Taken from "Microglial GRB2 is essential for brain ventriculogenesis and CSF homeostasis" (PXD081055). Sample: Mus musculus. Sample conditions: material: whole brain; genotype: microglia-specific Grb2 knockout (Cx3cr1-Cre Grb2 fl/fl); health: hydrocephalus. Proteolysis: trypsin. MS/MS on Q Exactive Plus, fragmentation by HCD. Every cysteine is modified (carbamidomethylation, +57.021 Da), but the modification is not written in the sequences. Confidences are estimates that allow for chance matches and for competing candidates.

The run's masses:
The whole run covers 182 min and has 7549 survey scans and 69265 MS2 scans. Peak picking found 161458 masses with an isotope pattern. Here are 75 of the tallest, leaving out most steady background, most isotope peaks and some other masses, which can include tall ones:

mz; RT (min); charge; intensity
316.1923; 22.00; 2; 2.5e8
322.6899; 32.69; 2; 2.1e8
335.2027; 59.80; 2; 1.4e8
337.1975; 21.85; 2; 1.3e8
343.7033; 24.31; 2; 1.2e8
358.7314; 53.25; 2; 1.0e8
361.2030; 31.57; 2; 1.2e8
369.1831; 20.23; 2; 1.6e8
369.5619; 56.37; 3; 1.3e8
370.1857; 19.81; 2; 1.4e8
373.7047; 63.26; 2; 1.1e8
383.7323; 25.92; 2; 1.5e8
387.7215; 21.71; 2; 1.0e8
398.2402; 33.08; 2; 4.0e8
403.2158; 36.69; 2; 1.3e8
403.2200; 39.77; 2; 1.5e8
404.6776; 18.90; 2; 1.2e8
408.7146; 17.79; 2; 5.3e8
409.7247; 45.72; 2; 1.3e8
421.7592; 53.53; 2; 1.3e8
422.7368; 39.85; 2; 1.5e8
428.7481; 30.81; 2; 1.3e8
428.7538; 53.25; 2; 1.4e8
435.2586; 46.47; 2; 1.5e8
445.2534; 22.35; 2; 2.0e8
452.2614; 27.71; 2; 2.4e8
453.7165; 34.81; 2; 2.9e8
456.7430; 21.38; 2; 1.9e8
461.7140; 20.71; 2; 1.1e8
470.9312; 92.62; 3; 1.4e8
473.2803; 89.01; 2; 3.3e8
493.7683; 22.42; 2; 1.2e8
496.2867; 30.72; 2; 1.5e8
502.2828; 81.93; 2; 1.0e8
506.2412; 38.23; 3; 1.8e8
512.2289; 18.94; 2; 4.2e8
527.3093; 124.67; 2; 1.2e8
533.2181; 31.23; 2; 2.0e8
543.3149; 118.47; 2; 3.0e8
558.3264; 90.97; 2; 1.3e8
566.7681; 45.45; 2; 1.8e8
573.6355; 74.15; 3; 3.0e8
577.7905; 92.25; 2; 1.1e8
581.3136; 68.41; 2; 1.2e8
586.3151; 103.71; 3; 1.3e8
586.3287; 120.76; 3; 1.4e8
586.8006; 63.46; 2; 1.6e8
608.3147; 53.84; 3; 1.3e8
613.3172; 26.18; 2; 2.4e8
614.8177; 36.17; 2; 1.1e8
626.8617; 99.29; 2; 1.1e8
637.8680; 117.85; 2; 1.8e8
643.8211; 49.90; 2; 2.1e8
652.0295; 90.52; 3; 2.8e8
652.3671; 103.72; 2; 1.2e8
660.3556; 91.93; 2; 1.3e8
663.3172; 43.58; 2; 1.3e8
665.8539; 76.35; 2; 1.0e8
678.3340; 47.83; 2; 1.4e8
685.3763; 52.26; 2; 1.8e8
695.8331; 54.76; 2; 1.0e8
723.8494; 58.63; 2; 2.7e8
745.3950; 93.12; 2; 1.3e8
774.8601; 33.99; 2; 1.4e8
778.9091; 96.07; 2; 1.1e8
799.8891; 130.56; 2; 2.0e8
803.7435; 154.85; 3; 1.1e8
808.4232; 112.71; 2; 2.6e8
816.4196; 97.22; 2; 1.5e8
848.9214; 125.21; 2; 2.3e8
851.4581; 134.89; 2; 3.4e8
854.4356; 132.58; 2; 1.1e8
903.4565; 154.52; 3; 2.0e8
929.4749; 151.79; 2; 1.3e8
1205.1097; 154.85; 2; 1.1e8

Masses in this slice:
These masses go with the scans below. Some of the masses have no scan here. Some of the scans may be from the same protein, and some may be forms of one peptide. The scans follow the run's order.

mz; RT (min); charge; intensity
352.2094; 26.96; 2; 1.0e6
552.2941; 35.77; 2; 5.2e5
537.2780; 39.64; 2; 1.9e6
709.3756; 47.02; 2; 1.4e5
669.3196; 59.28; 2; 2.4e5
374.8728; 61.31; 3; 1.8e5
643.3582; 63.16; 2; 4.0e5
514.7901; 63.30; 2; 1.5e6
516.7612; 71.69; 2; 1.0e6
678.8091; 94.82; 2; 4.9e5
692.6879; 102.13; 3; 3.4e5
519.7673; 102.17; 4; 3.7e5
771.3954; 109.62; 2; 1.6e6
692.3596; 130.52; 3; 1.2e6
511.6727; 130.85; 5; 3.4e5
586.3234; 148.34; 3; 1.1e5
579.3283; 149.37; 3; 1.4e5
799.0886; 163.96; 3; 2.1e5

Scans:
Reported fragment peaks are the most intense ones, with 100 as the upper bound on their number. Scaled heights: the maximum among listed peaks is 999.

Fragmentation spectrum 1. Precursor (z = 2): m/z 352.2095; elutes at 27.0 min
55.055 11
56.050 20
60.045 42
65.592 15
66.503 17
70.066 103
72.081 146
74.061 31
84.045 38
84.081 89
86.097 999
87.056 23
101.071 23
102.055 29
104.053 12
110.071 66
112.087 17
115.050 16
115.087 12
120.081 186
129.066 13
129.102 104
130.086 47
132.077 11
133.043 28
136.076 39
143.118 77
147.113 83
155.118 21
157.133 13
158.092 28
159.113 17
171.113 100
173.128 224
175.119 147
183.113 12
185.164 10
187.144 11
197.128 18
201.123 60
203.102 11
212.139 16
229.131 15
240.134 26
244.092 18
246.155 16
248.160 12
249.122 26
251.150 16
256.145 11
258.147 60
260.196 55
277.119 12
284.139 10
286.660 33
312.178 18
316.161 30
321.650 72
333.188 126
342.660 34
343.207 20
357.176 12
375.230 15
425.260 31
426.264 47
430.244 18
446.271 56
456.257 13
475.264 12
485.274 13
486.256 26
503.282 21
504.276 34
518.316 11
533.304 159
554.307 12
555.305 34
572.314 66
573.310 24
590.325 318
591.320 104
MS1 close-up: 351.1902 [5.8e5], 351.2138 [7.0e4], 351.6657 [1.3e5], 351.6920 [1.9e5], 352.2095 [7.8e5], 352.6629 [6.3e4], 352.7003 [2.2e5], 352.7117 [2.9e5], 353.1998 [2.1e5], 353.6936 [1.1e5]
Fragment ions:
mz,ion
60.045,immonium S
86.097,immonium L/I
112.087,immonium R-NH3
143.118,a2+
158.092,y1-NH3+
171.113,b2+
173.128,internal-SL-CO
175.119,y1+
183.113,internal-SL-H2O
201.123,internal-SL
229.131,y2-NH3+
240.134,b3-H2O+
246.155,y2+
258.147,b3+
286.660,y6-H2O++
316.161,y3-NH3+
333.188,y3+
343.207,parent-H2O++
446.271,y4+
533.304,y5+
572.314,y6-H2O+
590.325,y6+
First choice: LGSLSAR, confident, 99%
Protein: Centrosomal protein of 170 kDa (Cep170, Q6A065) (or a close relative)

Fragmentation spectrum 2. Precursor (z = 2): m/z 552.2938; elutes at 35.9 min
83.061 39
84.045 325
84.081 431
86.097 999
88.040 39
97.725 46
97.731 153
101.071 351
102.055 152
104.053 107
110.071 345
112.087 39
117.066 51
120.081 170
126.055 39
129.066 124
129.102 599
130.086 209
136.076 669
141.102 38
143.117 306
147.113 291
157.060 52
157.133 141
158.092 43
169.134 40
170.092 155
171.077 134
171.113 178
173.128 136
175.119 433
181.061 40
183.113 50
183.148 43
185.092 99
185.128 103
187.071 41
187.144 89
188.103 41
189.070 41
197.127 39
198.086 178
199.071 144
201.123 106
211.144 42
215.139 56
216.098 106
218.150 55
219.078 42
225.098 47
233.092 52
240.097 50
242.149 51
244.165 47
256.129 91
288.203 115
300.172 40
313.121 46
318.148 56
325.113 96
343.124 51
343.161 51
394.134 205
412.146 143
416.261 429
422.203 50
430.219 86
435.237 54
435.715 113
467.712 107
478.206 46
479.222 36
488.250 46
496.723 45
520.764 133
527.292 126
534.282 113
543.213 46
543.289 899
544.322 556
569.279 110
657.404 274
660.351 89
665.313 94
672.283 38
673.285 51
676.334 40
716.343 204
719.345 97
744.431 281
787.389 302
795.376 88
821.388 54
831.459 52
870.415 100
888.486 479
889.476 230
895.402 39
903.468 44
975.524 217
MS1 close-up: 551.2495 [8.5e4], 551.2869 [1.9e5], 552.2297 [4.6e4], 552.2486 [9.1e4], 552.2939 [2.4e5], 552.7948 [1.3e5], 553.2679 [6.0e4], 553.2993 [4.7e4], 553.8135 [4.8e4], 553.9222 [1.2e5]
Fragment ions:
mz,ion
84.045,immonium Q-NH3
86.097,immonium L/I
101.071,a1+
112.087,immonium R-NH3
158.092,y1-NH3+
175.119,y1+
188.103,a2+
198.086,b2-H2O+
199.071,b2-NH3+
216.098,b2+
242.149,internal-GAL
288.203,y2+
343.124,b4-NH3+
416.261,y4+
527.292,y5-NH3+
543.289,parent-H2O++
544.322,y5+
657.404,y6+
744.431,y7+
831.459,y8+
888.486,y9+
975.524,y10+
First choice: QSGSSIQGALR, confident, 99%
Protein: ATPase, Ca++ transporting, plasma membrane 1 (Atp2b1, A0A1W2P772)

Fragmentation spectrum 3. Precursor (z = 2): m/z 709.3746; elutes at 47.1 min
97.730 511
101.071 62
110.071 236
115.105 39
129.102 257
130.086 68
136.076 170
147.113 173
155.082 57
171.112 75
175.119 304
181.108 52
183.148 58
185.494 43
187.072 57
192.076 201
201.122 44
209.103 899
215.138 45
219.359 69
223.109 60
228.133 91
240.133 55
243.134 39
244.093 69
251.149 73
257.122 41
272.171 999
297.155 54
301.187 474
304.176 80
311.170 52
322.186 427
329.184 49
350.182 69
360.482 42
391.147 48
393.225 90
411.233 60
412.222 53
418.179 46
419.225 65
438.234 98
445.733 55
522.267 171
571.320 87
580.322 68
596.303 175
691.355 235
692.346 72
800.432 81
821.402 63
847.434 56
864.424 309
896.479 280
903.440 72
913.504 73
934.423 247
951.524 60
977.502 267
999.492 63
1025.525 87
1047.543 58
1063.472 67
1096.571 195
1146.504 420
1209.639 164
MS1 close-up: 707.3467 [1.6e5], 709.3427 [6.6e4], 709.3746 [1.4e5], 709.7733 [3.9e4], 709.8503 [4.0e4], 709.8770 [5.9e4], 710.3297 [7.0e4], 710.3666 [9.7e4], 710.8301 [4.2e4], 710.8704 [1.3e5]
Fragment ions:
mz,ion
101.071,immonium Q
110.071,immonium H
129.102,y1-H2O+
130.086,y1-NH3+
147.113,y1+
181.108,a2+
209.103,b2+
297.155,internal-AQP
301.187,y3+
304.176,b3-H2O+
322.186,b3+
393.225,b4+
411.233,y4-H2O+
412.222,y4-NH3+
522.267,b5+
571.320,y6+
596.303,internal-PLDAAQ
847.434,b8+
896.479,y9+
1025.525,y10+
1096.571,y11+
1209.639,y12+
First choice: AHLAEPLDAAQPGK, confident, 99%
Protein: Cytoplasmic aconitate hydratase (Aco1, P28271)

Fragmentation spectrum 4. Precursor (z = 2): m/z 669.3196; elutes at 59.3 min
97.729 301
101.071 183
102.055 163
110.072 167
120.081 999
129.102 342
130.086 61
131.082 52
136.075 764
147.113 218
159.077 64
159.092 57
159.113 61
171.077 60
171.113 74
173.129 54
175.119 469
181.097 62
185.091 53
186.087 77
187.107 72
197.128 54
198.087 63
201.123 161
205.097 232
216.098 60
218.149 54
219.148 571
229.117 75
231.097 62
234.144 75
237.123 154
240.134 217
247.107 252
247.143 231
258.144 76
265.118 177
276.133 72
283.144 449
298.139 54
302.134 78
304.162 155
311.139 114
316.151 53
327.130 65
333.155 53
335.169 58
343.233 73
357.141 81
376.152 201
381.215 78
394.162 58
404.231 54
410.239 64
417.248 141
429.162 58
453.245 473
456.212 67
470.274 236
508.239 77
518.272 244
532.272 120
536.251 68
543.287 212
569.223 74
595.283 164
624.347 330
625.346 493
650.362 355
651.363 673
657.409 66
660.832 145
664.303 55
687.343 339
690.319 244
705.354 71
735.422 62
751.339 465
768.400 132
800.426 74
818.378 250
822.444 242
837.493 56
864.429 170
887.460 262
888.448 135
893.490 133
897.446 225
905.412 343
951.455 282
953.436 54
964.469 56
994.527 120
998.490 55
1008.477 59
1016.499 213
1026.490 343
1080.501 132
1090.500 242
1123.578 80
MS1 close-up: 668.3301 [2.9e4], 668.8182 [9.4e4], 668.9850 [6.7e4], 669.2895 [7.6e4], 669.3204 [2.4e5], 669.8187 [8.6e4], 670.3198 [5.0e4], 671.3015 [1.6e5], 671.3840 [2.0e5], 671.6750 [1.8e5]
Fragment ions:
mz,ion
101.071,immonium Q
102.055,immonium E
131.082,a2+
159.077,b2+
175.119,y1+
240.134,b3-H2O+
258.144,b3+
456.212,b5-H2O+
536.251,y4+
664.303,y5+
687.343,y6-CH4SO+
751.339,y6+
800.426,y7-CH4SO+
864.429,y7+
887.460,y8-CH4SO+
951.455,y8+
998.490,b10-H2O+
1016.499,b10+
1080.501,y9+
First choice: ASVESLSQDVM(+15.99)R, fairly confident, 90%
Protein: Vacuolar protein sorting-associated protein 52 homolog (Vps52, Q8C754)

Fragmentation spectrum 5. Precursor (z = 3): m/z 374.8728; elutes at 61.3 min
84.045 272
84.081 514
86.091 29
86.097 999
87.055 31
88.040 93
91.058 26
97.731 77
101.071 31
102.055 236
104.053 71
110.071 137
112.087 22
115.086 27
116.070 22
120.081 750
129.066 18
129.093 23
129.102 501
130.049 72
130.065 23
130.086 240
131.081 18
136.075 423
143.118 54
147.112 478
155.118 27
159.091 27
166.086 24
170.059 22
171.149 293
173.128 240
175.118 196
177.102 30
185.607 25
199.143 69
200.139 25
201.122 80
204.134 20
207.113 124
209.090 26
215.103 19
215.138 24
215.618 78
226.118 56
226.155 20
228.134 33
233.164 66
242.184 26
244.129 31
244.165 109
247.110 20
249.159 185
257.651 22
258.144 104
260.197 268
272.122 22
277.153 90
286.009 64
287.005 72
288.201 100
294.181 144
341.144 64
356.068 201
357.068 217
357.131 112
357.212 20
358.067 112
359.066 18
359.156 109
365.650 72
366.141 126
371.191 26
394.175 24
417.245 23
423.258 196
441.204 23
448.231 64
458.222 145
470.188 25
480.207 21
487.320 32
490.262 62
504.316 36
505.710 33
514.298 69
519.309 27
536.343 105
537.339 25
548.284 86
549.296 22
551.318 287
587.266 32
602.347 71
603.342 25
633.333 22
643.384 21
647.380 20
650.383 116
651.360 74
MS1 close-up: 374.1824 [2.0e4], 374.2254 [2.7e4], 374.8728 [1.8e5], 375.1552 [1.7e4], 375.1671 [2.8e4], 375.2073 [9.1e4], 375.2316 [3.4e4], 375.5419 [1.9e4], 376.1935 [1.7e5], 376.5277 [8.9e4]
Fragment ions:
mz,ion
84.045,immonium E-H2O
84.081,immonium K-NH3
86.097,immonium L/I
88.040,a1+
102.055,immonium E
129.102,y1-H2O+
130.086,y1-NH3+
136.075,immonium Y
147.112,y1+
226.118,b2-H2O+
242.184,y2-H2O+
244.129,b2+
260.197,y2+
341.144,b3-H2O+
359.156,b3+
423.258,y3+
458.222,b4+
536.343,y4+
587.266,b5+
647.380,y5-H2O+
First choice: DKDVELYLK, confident, 99%
Protein: TBC1 domain family member 13 (Tbc1d13, Q8R3D1)

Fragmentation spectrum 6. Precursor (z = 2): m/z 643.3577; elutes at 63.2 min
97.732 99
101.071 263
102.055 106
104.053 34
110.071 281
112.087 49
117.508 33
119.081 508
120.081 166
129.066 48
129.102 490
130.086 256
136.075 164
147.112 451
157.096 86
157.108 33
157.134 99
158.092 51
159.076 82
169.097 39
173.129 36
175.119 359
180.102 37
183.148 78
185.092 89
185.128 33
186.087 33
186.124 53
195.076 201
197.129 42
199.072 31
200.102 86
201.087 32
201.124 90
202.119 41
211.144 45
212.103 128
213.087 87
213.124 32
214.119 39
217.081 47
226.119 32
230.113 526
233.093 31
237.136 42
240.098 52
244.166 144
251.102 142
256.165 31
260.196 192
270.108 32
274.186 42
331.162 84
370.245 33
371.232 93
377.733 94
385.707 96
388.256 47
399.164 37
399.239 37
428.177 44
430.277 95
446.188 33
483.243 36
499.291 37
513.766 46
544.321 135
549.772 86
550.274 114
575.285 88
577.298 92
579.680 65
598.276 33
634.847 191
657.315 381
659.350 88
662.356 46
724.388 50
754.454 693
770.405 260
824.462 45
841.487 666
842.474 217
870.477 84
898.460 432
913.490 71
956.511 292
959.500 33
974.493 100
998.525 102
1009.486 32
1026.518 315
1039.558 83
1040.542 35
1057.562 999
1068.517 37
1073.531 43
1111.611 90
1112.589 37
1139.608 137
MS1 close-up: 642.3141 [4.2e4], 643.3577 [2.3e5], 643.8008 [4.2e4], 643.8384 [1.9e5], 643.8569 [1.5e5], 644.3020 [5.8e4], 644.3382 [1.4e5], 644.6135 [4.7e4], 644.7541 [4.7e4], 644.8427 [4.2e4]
Fragment ions:
mz,ion
101.071,immonium Q
102.055,immonium E
112.087,immonium R-NH3
129.102,y1-H2O+
130.086,y1-NH3+
147.112,y1+
260.196,y2+
370.245,y3-H2O+
371.232,y3-NH3+
385.707,b6++
388.256,y3+
399.239,b3+
499.291,y4-NH3+
513.766,b8++
634.847,parent-NH3++
657.315,b5+
770.405,b6+
898.460,b7+
998.525,y8-H2O+
1009.486,b8-NH3+
1026.518,b8+
1111.611,y9-H2O+
1112.589,y9-NH3+
1139.608,b9+
First choice: RLEEELQQLK, confident, 99%
Protein: Cytoskeleton-associated protein 4 (Ckap4, Q8BMK4)
Likely also present: TQTDSPLNGVVR, 2+, precursor 643.84. Ions: y1+ 175.119, b2+ 230.113, y2+ 274.186, b3+ 331.162, y4+ 430.277, b4+ 446.188, y5+ 544.321, y7+ 754.454, y8+ 841.487, y9+ 956.511, y10+ 1057.562

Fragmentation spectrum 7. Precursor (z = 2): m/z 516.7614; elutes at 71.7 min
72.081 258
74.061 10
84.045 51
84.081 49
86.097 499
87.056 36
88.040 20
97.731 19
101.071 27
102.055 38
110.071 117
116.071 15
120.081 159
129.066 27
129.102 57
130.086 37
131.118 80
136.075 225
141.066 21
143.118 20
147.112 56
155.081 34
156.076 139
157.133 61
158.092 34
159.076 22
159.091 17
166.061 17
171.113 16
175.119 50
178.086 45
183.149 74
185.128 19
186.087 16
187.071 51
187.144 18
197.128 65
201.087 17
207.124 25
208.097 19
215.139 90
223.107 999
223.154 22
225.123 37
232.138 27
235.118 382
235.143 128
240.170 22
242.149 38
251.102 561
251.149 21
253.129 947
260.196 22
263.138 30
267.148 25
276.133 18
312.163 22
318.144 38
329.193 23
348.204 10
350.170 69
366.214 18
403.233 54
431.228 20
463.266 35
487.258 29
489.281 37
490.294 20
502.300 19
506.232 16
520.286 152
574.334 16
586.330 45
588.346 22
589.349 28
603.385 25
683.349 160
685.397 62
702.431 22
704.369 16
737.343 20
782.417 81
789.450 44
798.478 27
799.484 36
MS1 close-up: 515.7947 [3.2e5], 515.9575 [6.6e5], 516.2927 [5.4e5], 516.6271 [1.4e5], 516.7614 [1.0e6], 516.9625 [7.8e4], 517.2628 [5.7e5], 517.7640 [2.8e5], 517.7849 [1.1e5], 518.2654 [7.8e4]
Fragment ions:
mz,ion
72.081,immonium V
86.097,immonium L/I
110.071,immonium H
136.075,immonium Y
155.081,internal-GP
156.076,y1+
223.107,a2+
232.138,y4++
235.118,y2-H2O+
235.143,internal-YV-CO
251.102,b2+
253.129,y2+
263.138,internal-YV
318.144,internal-YGP
348.204,y3-H2O+
350.170,b3+
366.214,y3+
431.228,internal-YGPI
463.266,y4+
520.286,y5+
683.349,y6+
782.417,y7+
First choice: SYVYGPIPH, confident, 99%
Protein: Cytochrome c oxidase subunit 4 isoform 1, mitochondrial (Cox4i1, P19783)

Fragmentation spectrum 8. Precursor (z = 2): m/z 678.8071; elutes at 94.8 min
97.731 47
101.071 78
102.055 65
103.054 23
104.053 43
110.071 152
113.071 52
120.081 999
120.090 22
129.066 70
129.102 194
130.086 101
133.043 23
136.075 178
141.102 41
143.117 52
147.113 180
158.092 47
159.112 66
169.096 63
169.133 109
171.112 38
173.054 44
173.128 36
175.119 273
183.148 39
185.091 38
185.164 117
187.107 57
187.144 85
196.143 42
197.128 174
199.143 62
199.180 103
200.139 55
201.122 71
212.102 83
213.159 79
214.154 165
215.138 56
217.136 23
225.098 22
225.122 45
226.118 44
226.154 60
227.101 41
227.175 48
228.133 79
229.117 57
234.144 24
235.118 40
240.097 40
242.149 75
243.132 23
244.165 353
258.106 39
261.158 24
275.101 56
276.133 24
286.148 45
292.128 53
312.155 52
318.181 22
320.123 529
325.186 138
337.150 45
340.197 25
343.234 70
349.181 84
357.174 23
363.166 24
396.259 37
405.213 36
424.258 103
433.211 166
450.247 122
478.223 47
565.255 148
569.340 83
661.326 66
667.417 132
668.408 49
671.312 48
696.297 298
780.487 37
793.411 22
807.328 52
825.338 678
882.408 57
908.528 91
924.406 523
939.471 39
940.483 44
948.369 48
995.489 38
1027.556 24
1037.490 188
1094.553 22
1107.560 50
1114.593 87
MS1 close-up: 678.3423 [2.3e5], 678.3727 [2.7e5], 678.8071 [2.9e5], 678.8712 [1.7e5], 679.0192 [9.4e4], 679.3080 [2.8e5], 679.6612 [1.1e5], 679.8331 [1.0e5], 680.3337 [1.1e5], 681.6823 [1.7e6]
Fragment ions:
mz,ion
102.055,immonium E
104.053,immonium M
120.081,immonium F
158.092,y1-NH3+
173.054,b2+
175.119,y1+
185.164,internal-LV-CO
201.122,internal-VE-CO
213.159,internal-LV
229.117,internal-VE
261.158,internal-FL
292.128,a3+
318.181,internal-GFL
320.123,b3+
349.181,y3+
405.213,a4+
433.211,b4+
478.223,y4+
565.255,y5+
696.297,y6+
807.328,y7-H2O+
825.338,y7+
924.406,y8+
1037.490,y9+
First choice: DGFLVEMSESSR, confident, 99%
Protein: Active breakpoint cluster region-related protein (Abr, Q5SSL4)

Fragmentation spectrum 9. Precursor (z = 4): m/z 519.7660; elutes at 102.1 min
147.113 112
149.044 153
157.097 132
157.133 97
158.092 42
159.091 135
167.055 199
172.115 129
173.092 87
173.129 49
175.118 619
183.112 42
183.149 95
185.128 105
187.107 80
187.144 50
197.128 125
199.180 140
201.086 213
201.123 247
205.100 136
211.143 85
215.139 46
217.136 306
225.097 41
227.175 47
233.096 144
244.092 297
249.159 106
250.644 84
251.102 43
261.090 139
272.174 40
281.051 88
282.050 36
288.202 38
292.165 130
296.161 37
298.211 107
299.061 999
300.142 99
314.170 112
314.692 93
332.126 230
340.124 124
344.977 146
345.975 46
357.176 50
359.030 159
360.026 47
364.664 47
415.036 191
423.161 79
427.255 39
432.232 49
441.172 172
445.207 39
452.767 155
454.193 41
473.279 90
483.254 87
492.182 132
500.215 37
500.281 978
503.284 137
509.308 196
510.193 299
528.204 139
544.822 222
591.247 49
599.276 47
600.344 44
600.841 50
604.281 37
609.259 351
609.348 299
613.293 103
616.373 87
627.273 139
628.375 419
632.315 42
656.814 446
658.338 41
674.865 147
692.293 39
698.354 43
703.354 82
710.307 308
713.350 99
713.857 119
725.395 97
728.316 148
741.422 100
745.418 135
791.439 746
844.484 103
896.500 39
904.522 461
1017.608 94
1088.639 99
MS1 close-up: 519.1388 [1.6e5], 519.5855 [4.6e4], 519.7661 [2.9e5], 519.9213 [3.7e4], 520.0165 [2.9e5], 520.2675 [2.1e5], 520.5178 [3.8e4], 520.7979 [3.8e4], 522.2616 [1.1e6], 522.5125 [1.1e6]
Fragment ions:
mz,ion
157.133,internal-AL-CO
158.092,y1-NH3+
173.092,internal-EA-CO
173.129,internal-VT-CO
175.118,y1+
183.112,internal-VT-H2O
183.149,internal-PI-CO
185.128,internal-AL
187.107,internal-SV
199.180,internal-LL-CO
201.086,internal-EA
201.123,internal-VT
205.100,internal-TM-CO
211.143,internal-PI
225.097,internal-SH
227.175,internal-LL
233.096,internal-TM
250.644,y4++
261.090,internal-ME
292.165,internal-YK
296.161,internal-EAL-H2O
298.211,internal-ALL
314.170,internal-EAL
314.692,y5++
332.126,internal-MEA
340.124,b3+
364.664,b7++
423.161,b4-H2O+
427.255,internal-EALL
441.172,b4+
445.207,internal-MEAL
452.767,y7++
483.254,y4-NH3+
500.281,y4+
509.308,y8++
510.193,b5-H2O+
528.204,b5+
544.822,y9++
599.276,a6+
600.344,y10-H2O++
600.841,y10-NH3++
609.259,b6-H2O+
609.348,y10++
627.273,b6+
628.375,y5+
674.865,y11++
710.307,b7-H2O+
725.395,y12++
728.316,b7+
791.439,y6+
904.522,y7+
1017.608,y8+
1088.639,y9+
First choice: DSHTSVTMEALLYKPIDR, confident, 99%
Protein: Active breakpoint cluster region-related protein (Abr, Q5SSL4)
Likely also present: QLDDLKVELSQLR, 3+, precursor 519.63. Ions: y2+ 288.202, b3+ 357.176, y5+ 616.373, y6+ 745.418, y7+ 844.484

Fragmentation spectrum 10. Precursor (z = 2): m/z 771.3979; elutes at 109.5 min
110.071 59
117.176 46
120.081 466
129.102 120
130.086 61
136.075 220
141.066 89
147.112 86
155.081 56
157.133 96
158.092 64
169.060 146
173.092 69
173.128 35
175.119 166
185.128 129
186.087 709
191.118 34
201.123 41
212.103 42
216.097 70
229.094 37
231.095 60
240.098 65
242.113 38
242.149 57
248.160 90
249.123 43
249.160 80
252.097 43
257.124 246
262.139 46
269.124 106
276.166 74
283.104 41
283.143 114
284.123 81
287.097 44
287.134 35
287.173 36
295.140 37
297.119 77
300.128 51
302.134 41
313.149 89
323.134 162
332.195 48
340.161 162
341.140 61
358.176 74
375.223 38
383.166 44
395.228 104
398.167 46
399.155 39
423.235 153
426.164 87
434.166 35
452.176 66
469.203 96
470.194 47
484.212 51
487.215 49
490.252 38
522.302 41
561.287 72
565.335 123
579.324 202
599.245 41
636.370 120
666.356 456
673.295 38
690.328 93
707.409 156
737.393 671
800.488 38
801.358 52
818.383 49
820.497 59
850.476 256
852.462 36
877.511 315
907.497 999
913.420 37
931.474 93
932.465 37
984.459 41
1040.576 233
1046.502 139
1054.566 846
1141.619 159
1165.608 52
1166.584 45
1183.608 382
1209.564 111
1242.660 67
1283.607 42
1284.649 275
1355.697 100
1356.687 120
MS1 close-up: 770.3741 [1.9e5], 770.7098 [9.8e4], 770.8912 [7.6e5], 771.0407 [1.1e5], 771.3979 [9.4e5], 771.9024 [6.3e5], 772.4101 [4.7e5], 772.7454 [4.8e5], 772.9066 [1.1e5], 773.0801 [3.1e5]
Fragment ions:
mz,ion
120.081,immonium F
129.102,y1-H2O+
130.086,y1-NH3+
136.075,immonium Y
147.112,y1+
158.092,a2+
169.060,b2-NH3+
186.087,b2+
242.149,internal-GLA
248.160,y2+
283.104,b3-NH3+
300.128,b3+
383.166,b4-H2O+
395.228,y3+
484.212,b5-H2O+
565.335,y5+
636.370,y6+
707.409,y7+
820.497,y8+
877.511,y9+
1040.576,y10+
1141.619,y11+
1242.660,y12+
First choice: ANNTTYGLAAGLFTK, fairly confident, 90%
Protein: Aldehyde dehydrogenase 1A1 (Aldh1a1, P24549)
Likely also present: ANATEFGLASGVFTR, 2+, precursor 770.89. Ions: y1+ 175.119, b3+ 257.124, y2+ 276.166, y3+ 423.235, b5+ 487.215, y4+ 522.302, y5+ 579.324, y6+ 666.356, y7+ 737.393, y8+ 850.476, y9+ 907.497, y10+ 1054.566, y11+ 1183.608, y12+ 1284.649, y13+ 1355.697

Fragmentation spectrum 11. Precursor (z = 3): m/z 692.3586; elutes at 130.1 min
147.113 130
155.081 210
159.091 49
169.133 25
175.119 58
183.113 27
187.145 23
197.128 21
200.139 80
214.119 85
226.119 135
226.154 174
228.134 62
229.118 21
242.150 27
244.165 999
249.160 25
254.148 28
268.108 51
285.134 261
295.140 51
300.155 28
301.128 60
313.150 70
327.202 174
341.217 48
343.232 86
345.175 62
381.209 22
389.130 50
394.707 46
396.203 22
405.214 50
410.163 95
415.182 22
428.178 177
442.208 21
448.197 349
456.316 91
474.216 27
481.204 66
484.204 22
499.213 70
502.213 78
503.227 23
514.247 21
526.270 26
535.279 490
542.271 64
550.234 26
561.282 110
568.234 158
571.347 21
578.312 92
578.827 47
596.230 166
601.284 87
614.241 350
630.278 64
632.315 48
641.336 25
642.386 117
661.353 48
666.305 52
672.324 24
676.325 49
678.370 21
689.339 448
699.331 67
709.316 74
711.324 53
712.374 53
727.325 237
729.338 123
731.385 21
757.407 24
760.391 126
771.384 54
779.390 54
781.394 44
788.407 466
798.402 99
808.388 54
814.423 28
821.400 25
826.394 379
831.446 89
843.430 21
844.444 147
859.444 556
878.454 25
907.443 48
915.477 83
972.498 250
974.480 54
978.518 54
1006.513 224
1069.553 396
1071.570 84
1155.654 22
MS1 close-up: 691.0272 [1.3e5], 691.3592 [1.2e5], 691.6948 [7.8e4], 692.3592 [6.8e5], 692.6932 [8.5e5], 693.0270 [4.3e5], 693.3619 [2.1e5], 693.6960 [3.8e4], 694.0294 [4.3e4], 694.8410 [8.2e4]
Fragment ions:
mz,ion
147.113,y1+
155.081,internal-PG
169.133,internal-VP-CO
197.128,internal-VP
200.139,internal-QV-CO
226.119,internal-PGA
226.154,y2-H2O+
228.134,internal-QV
229.118,internal-DL
242.150,internal-LQ
244.165,y2+
285.134,b2+
300.155,internal-ADL
301.128,internal-HY
313.150,internal-PGAS
341.217,internal-LQV
343.232,y3+
345.175,b5++
389.130,internal-SDAD
394.707,b6++
405.214,internal-YLQ
415.182,internal-DADL
428.178,internal-PGASD
448.197,b3+
456.316,y4+
499.213,internal-PGASDA
526.270,y11-H2O++
535.279,y11++
542.271,internal-HYLQ
561.282,b4+
571.347,y5+
642.386,y6+
689.339,b5+
757.407,y7+
771.384,b6-NH3+
788.407,b6+
831.446,a7+
844.444,y8+
859.444,b7+
907.443,b17-H2O++
915.477,y9+
972.498,y10+
978.518,a8+
1006.513,b8+
1069.553,y11+
First choice: FHYLQVAFPGASDADLVPK, confident, 99%
Protein: ArfGAP with dual PH domains 1 (Adap1, E9PY16)

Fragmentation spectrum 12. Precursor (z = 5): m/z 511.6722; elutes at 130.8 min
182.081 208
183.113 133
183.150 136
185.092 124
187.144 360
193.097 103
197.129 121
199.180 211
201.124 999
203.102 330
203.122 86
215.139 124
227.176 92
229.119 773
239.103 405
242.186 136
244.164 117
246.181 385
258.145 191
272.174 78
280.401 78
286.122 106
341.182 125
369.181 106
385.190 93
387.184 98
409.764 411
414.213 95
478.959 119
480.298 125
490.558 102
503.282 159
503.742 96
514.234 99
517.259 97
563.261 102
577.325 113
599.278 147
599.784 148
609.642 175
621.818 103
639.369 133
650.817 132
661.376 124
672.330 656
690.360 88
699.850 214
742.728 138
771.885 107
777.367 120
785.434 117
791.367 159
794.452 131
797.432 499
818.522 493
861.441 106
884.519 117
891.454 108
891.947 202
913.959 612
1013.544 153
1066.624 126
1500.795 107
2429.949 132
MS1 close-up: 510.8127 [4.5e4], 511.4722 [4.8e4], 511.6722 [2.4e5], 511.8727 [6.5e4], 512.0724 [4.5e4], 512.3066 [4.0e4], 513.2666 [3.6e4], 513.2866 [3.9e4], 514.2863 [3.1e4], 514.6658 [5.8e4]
Fragment ions: none
First choice: unassigned

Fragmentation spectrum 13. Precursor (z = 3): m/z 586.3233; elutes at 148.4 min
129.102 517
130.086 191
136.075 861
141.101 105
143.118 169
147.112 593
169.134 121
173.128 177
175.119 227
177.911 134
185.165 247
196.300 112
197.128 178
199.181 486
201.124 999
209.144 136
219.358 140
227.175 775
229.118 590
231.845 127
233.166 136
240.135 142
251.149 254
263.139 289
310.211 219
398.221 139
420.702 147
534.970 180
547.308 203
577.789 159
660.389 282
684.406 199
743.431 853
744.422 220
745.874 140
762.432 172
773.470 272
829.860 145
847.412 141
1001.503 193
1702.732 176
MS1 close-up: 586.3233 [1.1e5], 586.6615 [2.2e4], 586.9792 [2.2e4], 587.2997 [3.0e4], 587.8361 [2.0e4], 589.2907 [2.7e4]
Fragment ions: none
First choice: no reliable match

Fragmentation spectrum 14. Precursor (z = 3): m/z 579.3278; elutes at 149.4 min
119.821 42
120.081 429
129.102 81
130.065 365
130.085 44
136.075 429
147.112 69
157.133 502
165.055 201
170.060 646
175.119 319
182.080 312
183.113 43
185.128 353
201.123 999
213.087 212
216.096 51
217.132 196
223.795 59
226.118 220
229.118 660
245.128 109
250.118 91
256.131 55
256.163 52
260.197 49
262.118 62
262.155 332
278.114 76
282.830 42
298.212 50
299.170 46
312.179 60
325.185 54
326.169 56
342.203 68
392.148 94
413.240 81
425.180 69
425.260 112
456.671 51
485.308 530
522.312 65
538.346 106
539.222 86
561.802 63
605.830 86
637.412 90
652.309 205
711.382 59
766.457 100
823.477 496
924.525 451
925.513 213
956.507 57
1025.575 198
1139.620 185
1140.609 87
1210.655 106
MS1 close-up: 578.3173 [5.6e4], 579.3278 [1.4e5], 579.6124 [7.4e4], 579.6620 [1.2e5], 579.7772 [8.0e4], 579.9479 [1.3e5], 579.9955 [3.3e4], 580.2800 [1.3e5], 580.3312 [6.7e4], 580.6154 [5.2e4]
Fragment ions:
mz,ion
175.119,y1+
201.123,a2+
229.118,b2+
298.212,internal-LIA
299.170,internal-LAN
312.179,y2+
342.203,b3+
413.240,b4+
425.260,y3+
538.346,y4+
561.802,y10-NH3++
605.830,y11++
637.412,y5+
766.457,y6+
823.477,y7+
924.525,y8+
1025.575,y9+
1139.620,y10+
1210.655,y11+
First choice: DLIALANTTGEVLLHR, confident, 99%
Protein: Anaphase-promoting complex subunit 4 (Anapc4, Q91W96)

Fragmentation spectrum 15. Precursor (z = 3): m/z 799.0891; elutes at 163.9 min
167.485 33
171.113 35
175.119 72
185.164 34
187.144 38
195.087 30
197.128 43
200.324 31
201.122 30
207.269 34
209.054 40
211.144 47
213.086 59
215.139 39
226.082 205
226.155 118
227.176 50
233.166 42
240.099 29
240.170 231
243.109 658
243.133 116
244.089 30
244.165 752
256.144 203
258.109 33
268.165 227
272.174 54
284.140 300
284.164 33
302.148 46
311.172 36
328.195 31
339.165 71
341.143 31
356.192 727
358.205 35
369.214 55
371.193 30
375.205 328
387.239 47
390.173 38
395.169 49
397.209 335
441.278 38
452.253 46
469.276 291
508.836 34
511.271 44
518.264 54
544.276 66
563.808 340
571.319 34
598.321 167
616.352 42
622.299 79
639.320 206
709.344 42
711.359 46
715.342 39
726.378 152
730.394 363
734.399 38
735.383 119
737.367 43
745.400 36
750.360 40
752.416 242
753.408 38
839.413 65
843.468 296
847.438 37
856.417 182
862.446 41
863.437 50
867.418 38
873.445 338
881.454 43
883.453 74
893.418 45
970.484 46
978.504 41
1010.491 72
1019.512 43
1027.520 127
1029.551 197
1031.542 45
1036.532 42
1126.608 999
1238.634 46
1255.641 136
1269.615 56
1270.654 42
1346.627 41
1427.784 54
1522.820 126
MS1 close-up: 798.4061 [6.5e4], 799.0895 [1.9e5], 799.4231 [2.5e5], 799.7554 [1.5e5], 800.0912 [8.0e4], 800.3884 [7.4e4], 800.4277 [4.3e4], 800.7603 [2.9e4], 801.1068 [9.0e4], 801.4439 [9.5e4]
Fragment ions:
mz,ion
171.113,internal-GI
215.139,internal-LE-CO
226.082,b2-NH3+
226.155,y2-H2O+
227.176,internal-LL
240.099,internal-EQ-H2O
243.109,b2+
243.133,internal-LE
244.165,y2+
256.144,internal-PW-CO
258.109,internal-EQ
268.165,internal-PGI
284.140,internal-PW
302.148,internal-FPG
328.195,a3+
339.165,b3-NH3+
356.192,b3+
371.193,internal-LEQ
375.205,y3+
397.209,internal-PGIE
441.278,a4+
452.253,b4-NH3+
469.276,b4+
518.264,internal-LEQF
563.808,y9++
598.321,b5+
616.352,y5+
639.320,internal-PWLNQ
709.344,b6-NH3+
726.378,b6+
730.394,y6+
843.468,y7+
856.417,b7-NH3+
873.445,b7+
970.484,b8+
1010.491,b9-NH3+
1027.520,b9+
1029.551,y8+
1126.608,y9+
1238.634,y10-NH3+
1255.641,y10+
1522.820,y13+
First choice: NQLLEQFPGIEPWLNQIMPK, confident, 99%
Protein: Malignant T-cell-amplified sequence 1 (Mcts1, Q9DB27)

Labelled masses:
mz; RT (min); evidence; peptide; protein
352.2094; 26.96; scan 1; LGSLSAR; Cep170 (or a close relative)
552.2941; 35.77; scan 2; QSGSSIQGALR; Atp2b1
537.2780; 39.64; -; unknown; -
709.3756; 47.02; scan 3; AHLAEPLDAAQPGK; Aco1
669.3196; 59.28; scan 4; ASVESLSQDVM(+15.99)R; Vps52
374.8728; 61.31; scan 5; DKDVELYLK; Tbc1d13
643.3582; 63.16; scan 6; RLEEELQQLK; Ckap4
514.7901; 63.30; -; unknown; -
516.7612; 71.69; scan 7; SYVYGPIPH; Cox4i1
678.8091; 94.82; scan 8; DGFLVEMSESSR; Abr
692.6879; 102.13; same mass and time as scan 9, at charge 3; DSHTSVTMEALLYKPIDR; Abr
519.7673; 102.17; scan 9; DSHTSVTMEALLYKPIDR; Abr
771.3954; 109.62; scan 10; ANNTTYGLAAGLFTK; Aldh1a1
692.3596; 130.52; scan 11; FHYLQVAFPGASDADLVPK; Adap1
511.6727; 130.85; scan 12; unknown; -
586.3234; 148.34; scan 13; unknown; -
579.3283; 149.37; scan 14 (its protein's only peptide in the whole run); DLIALANTTGEVLLHR; Anapc4 (rests on one peptide)
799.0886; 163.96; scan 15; NQLLEQFPGIEPWLNQIMPK; Mcts1

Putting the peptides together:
- Scans 8 and 9: 2 peptides of Active breakpoint cluster region-related protein (Abr, Q5SSL4). These scans cover residues 225-242 and 305-316 of its 859 residues.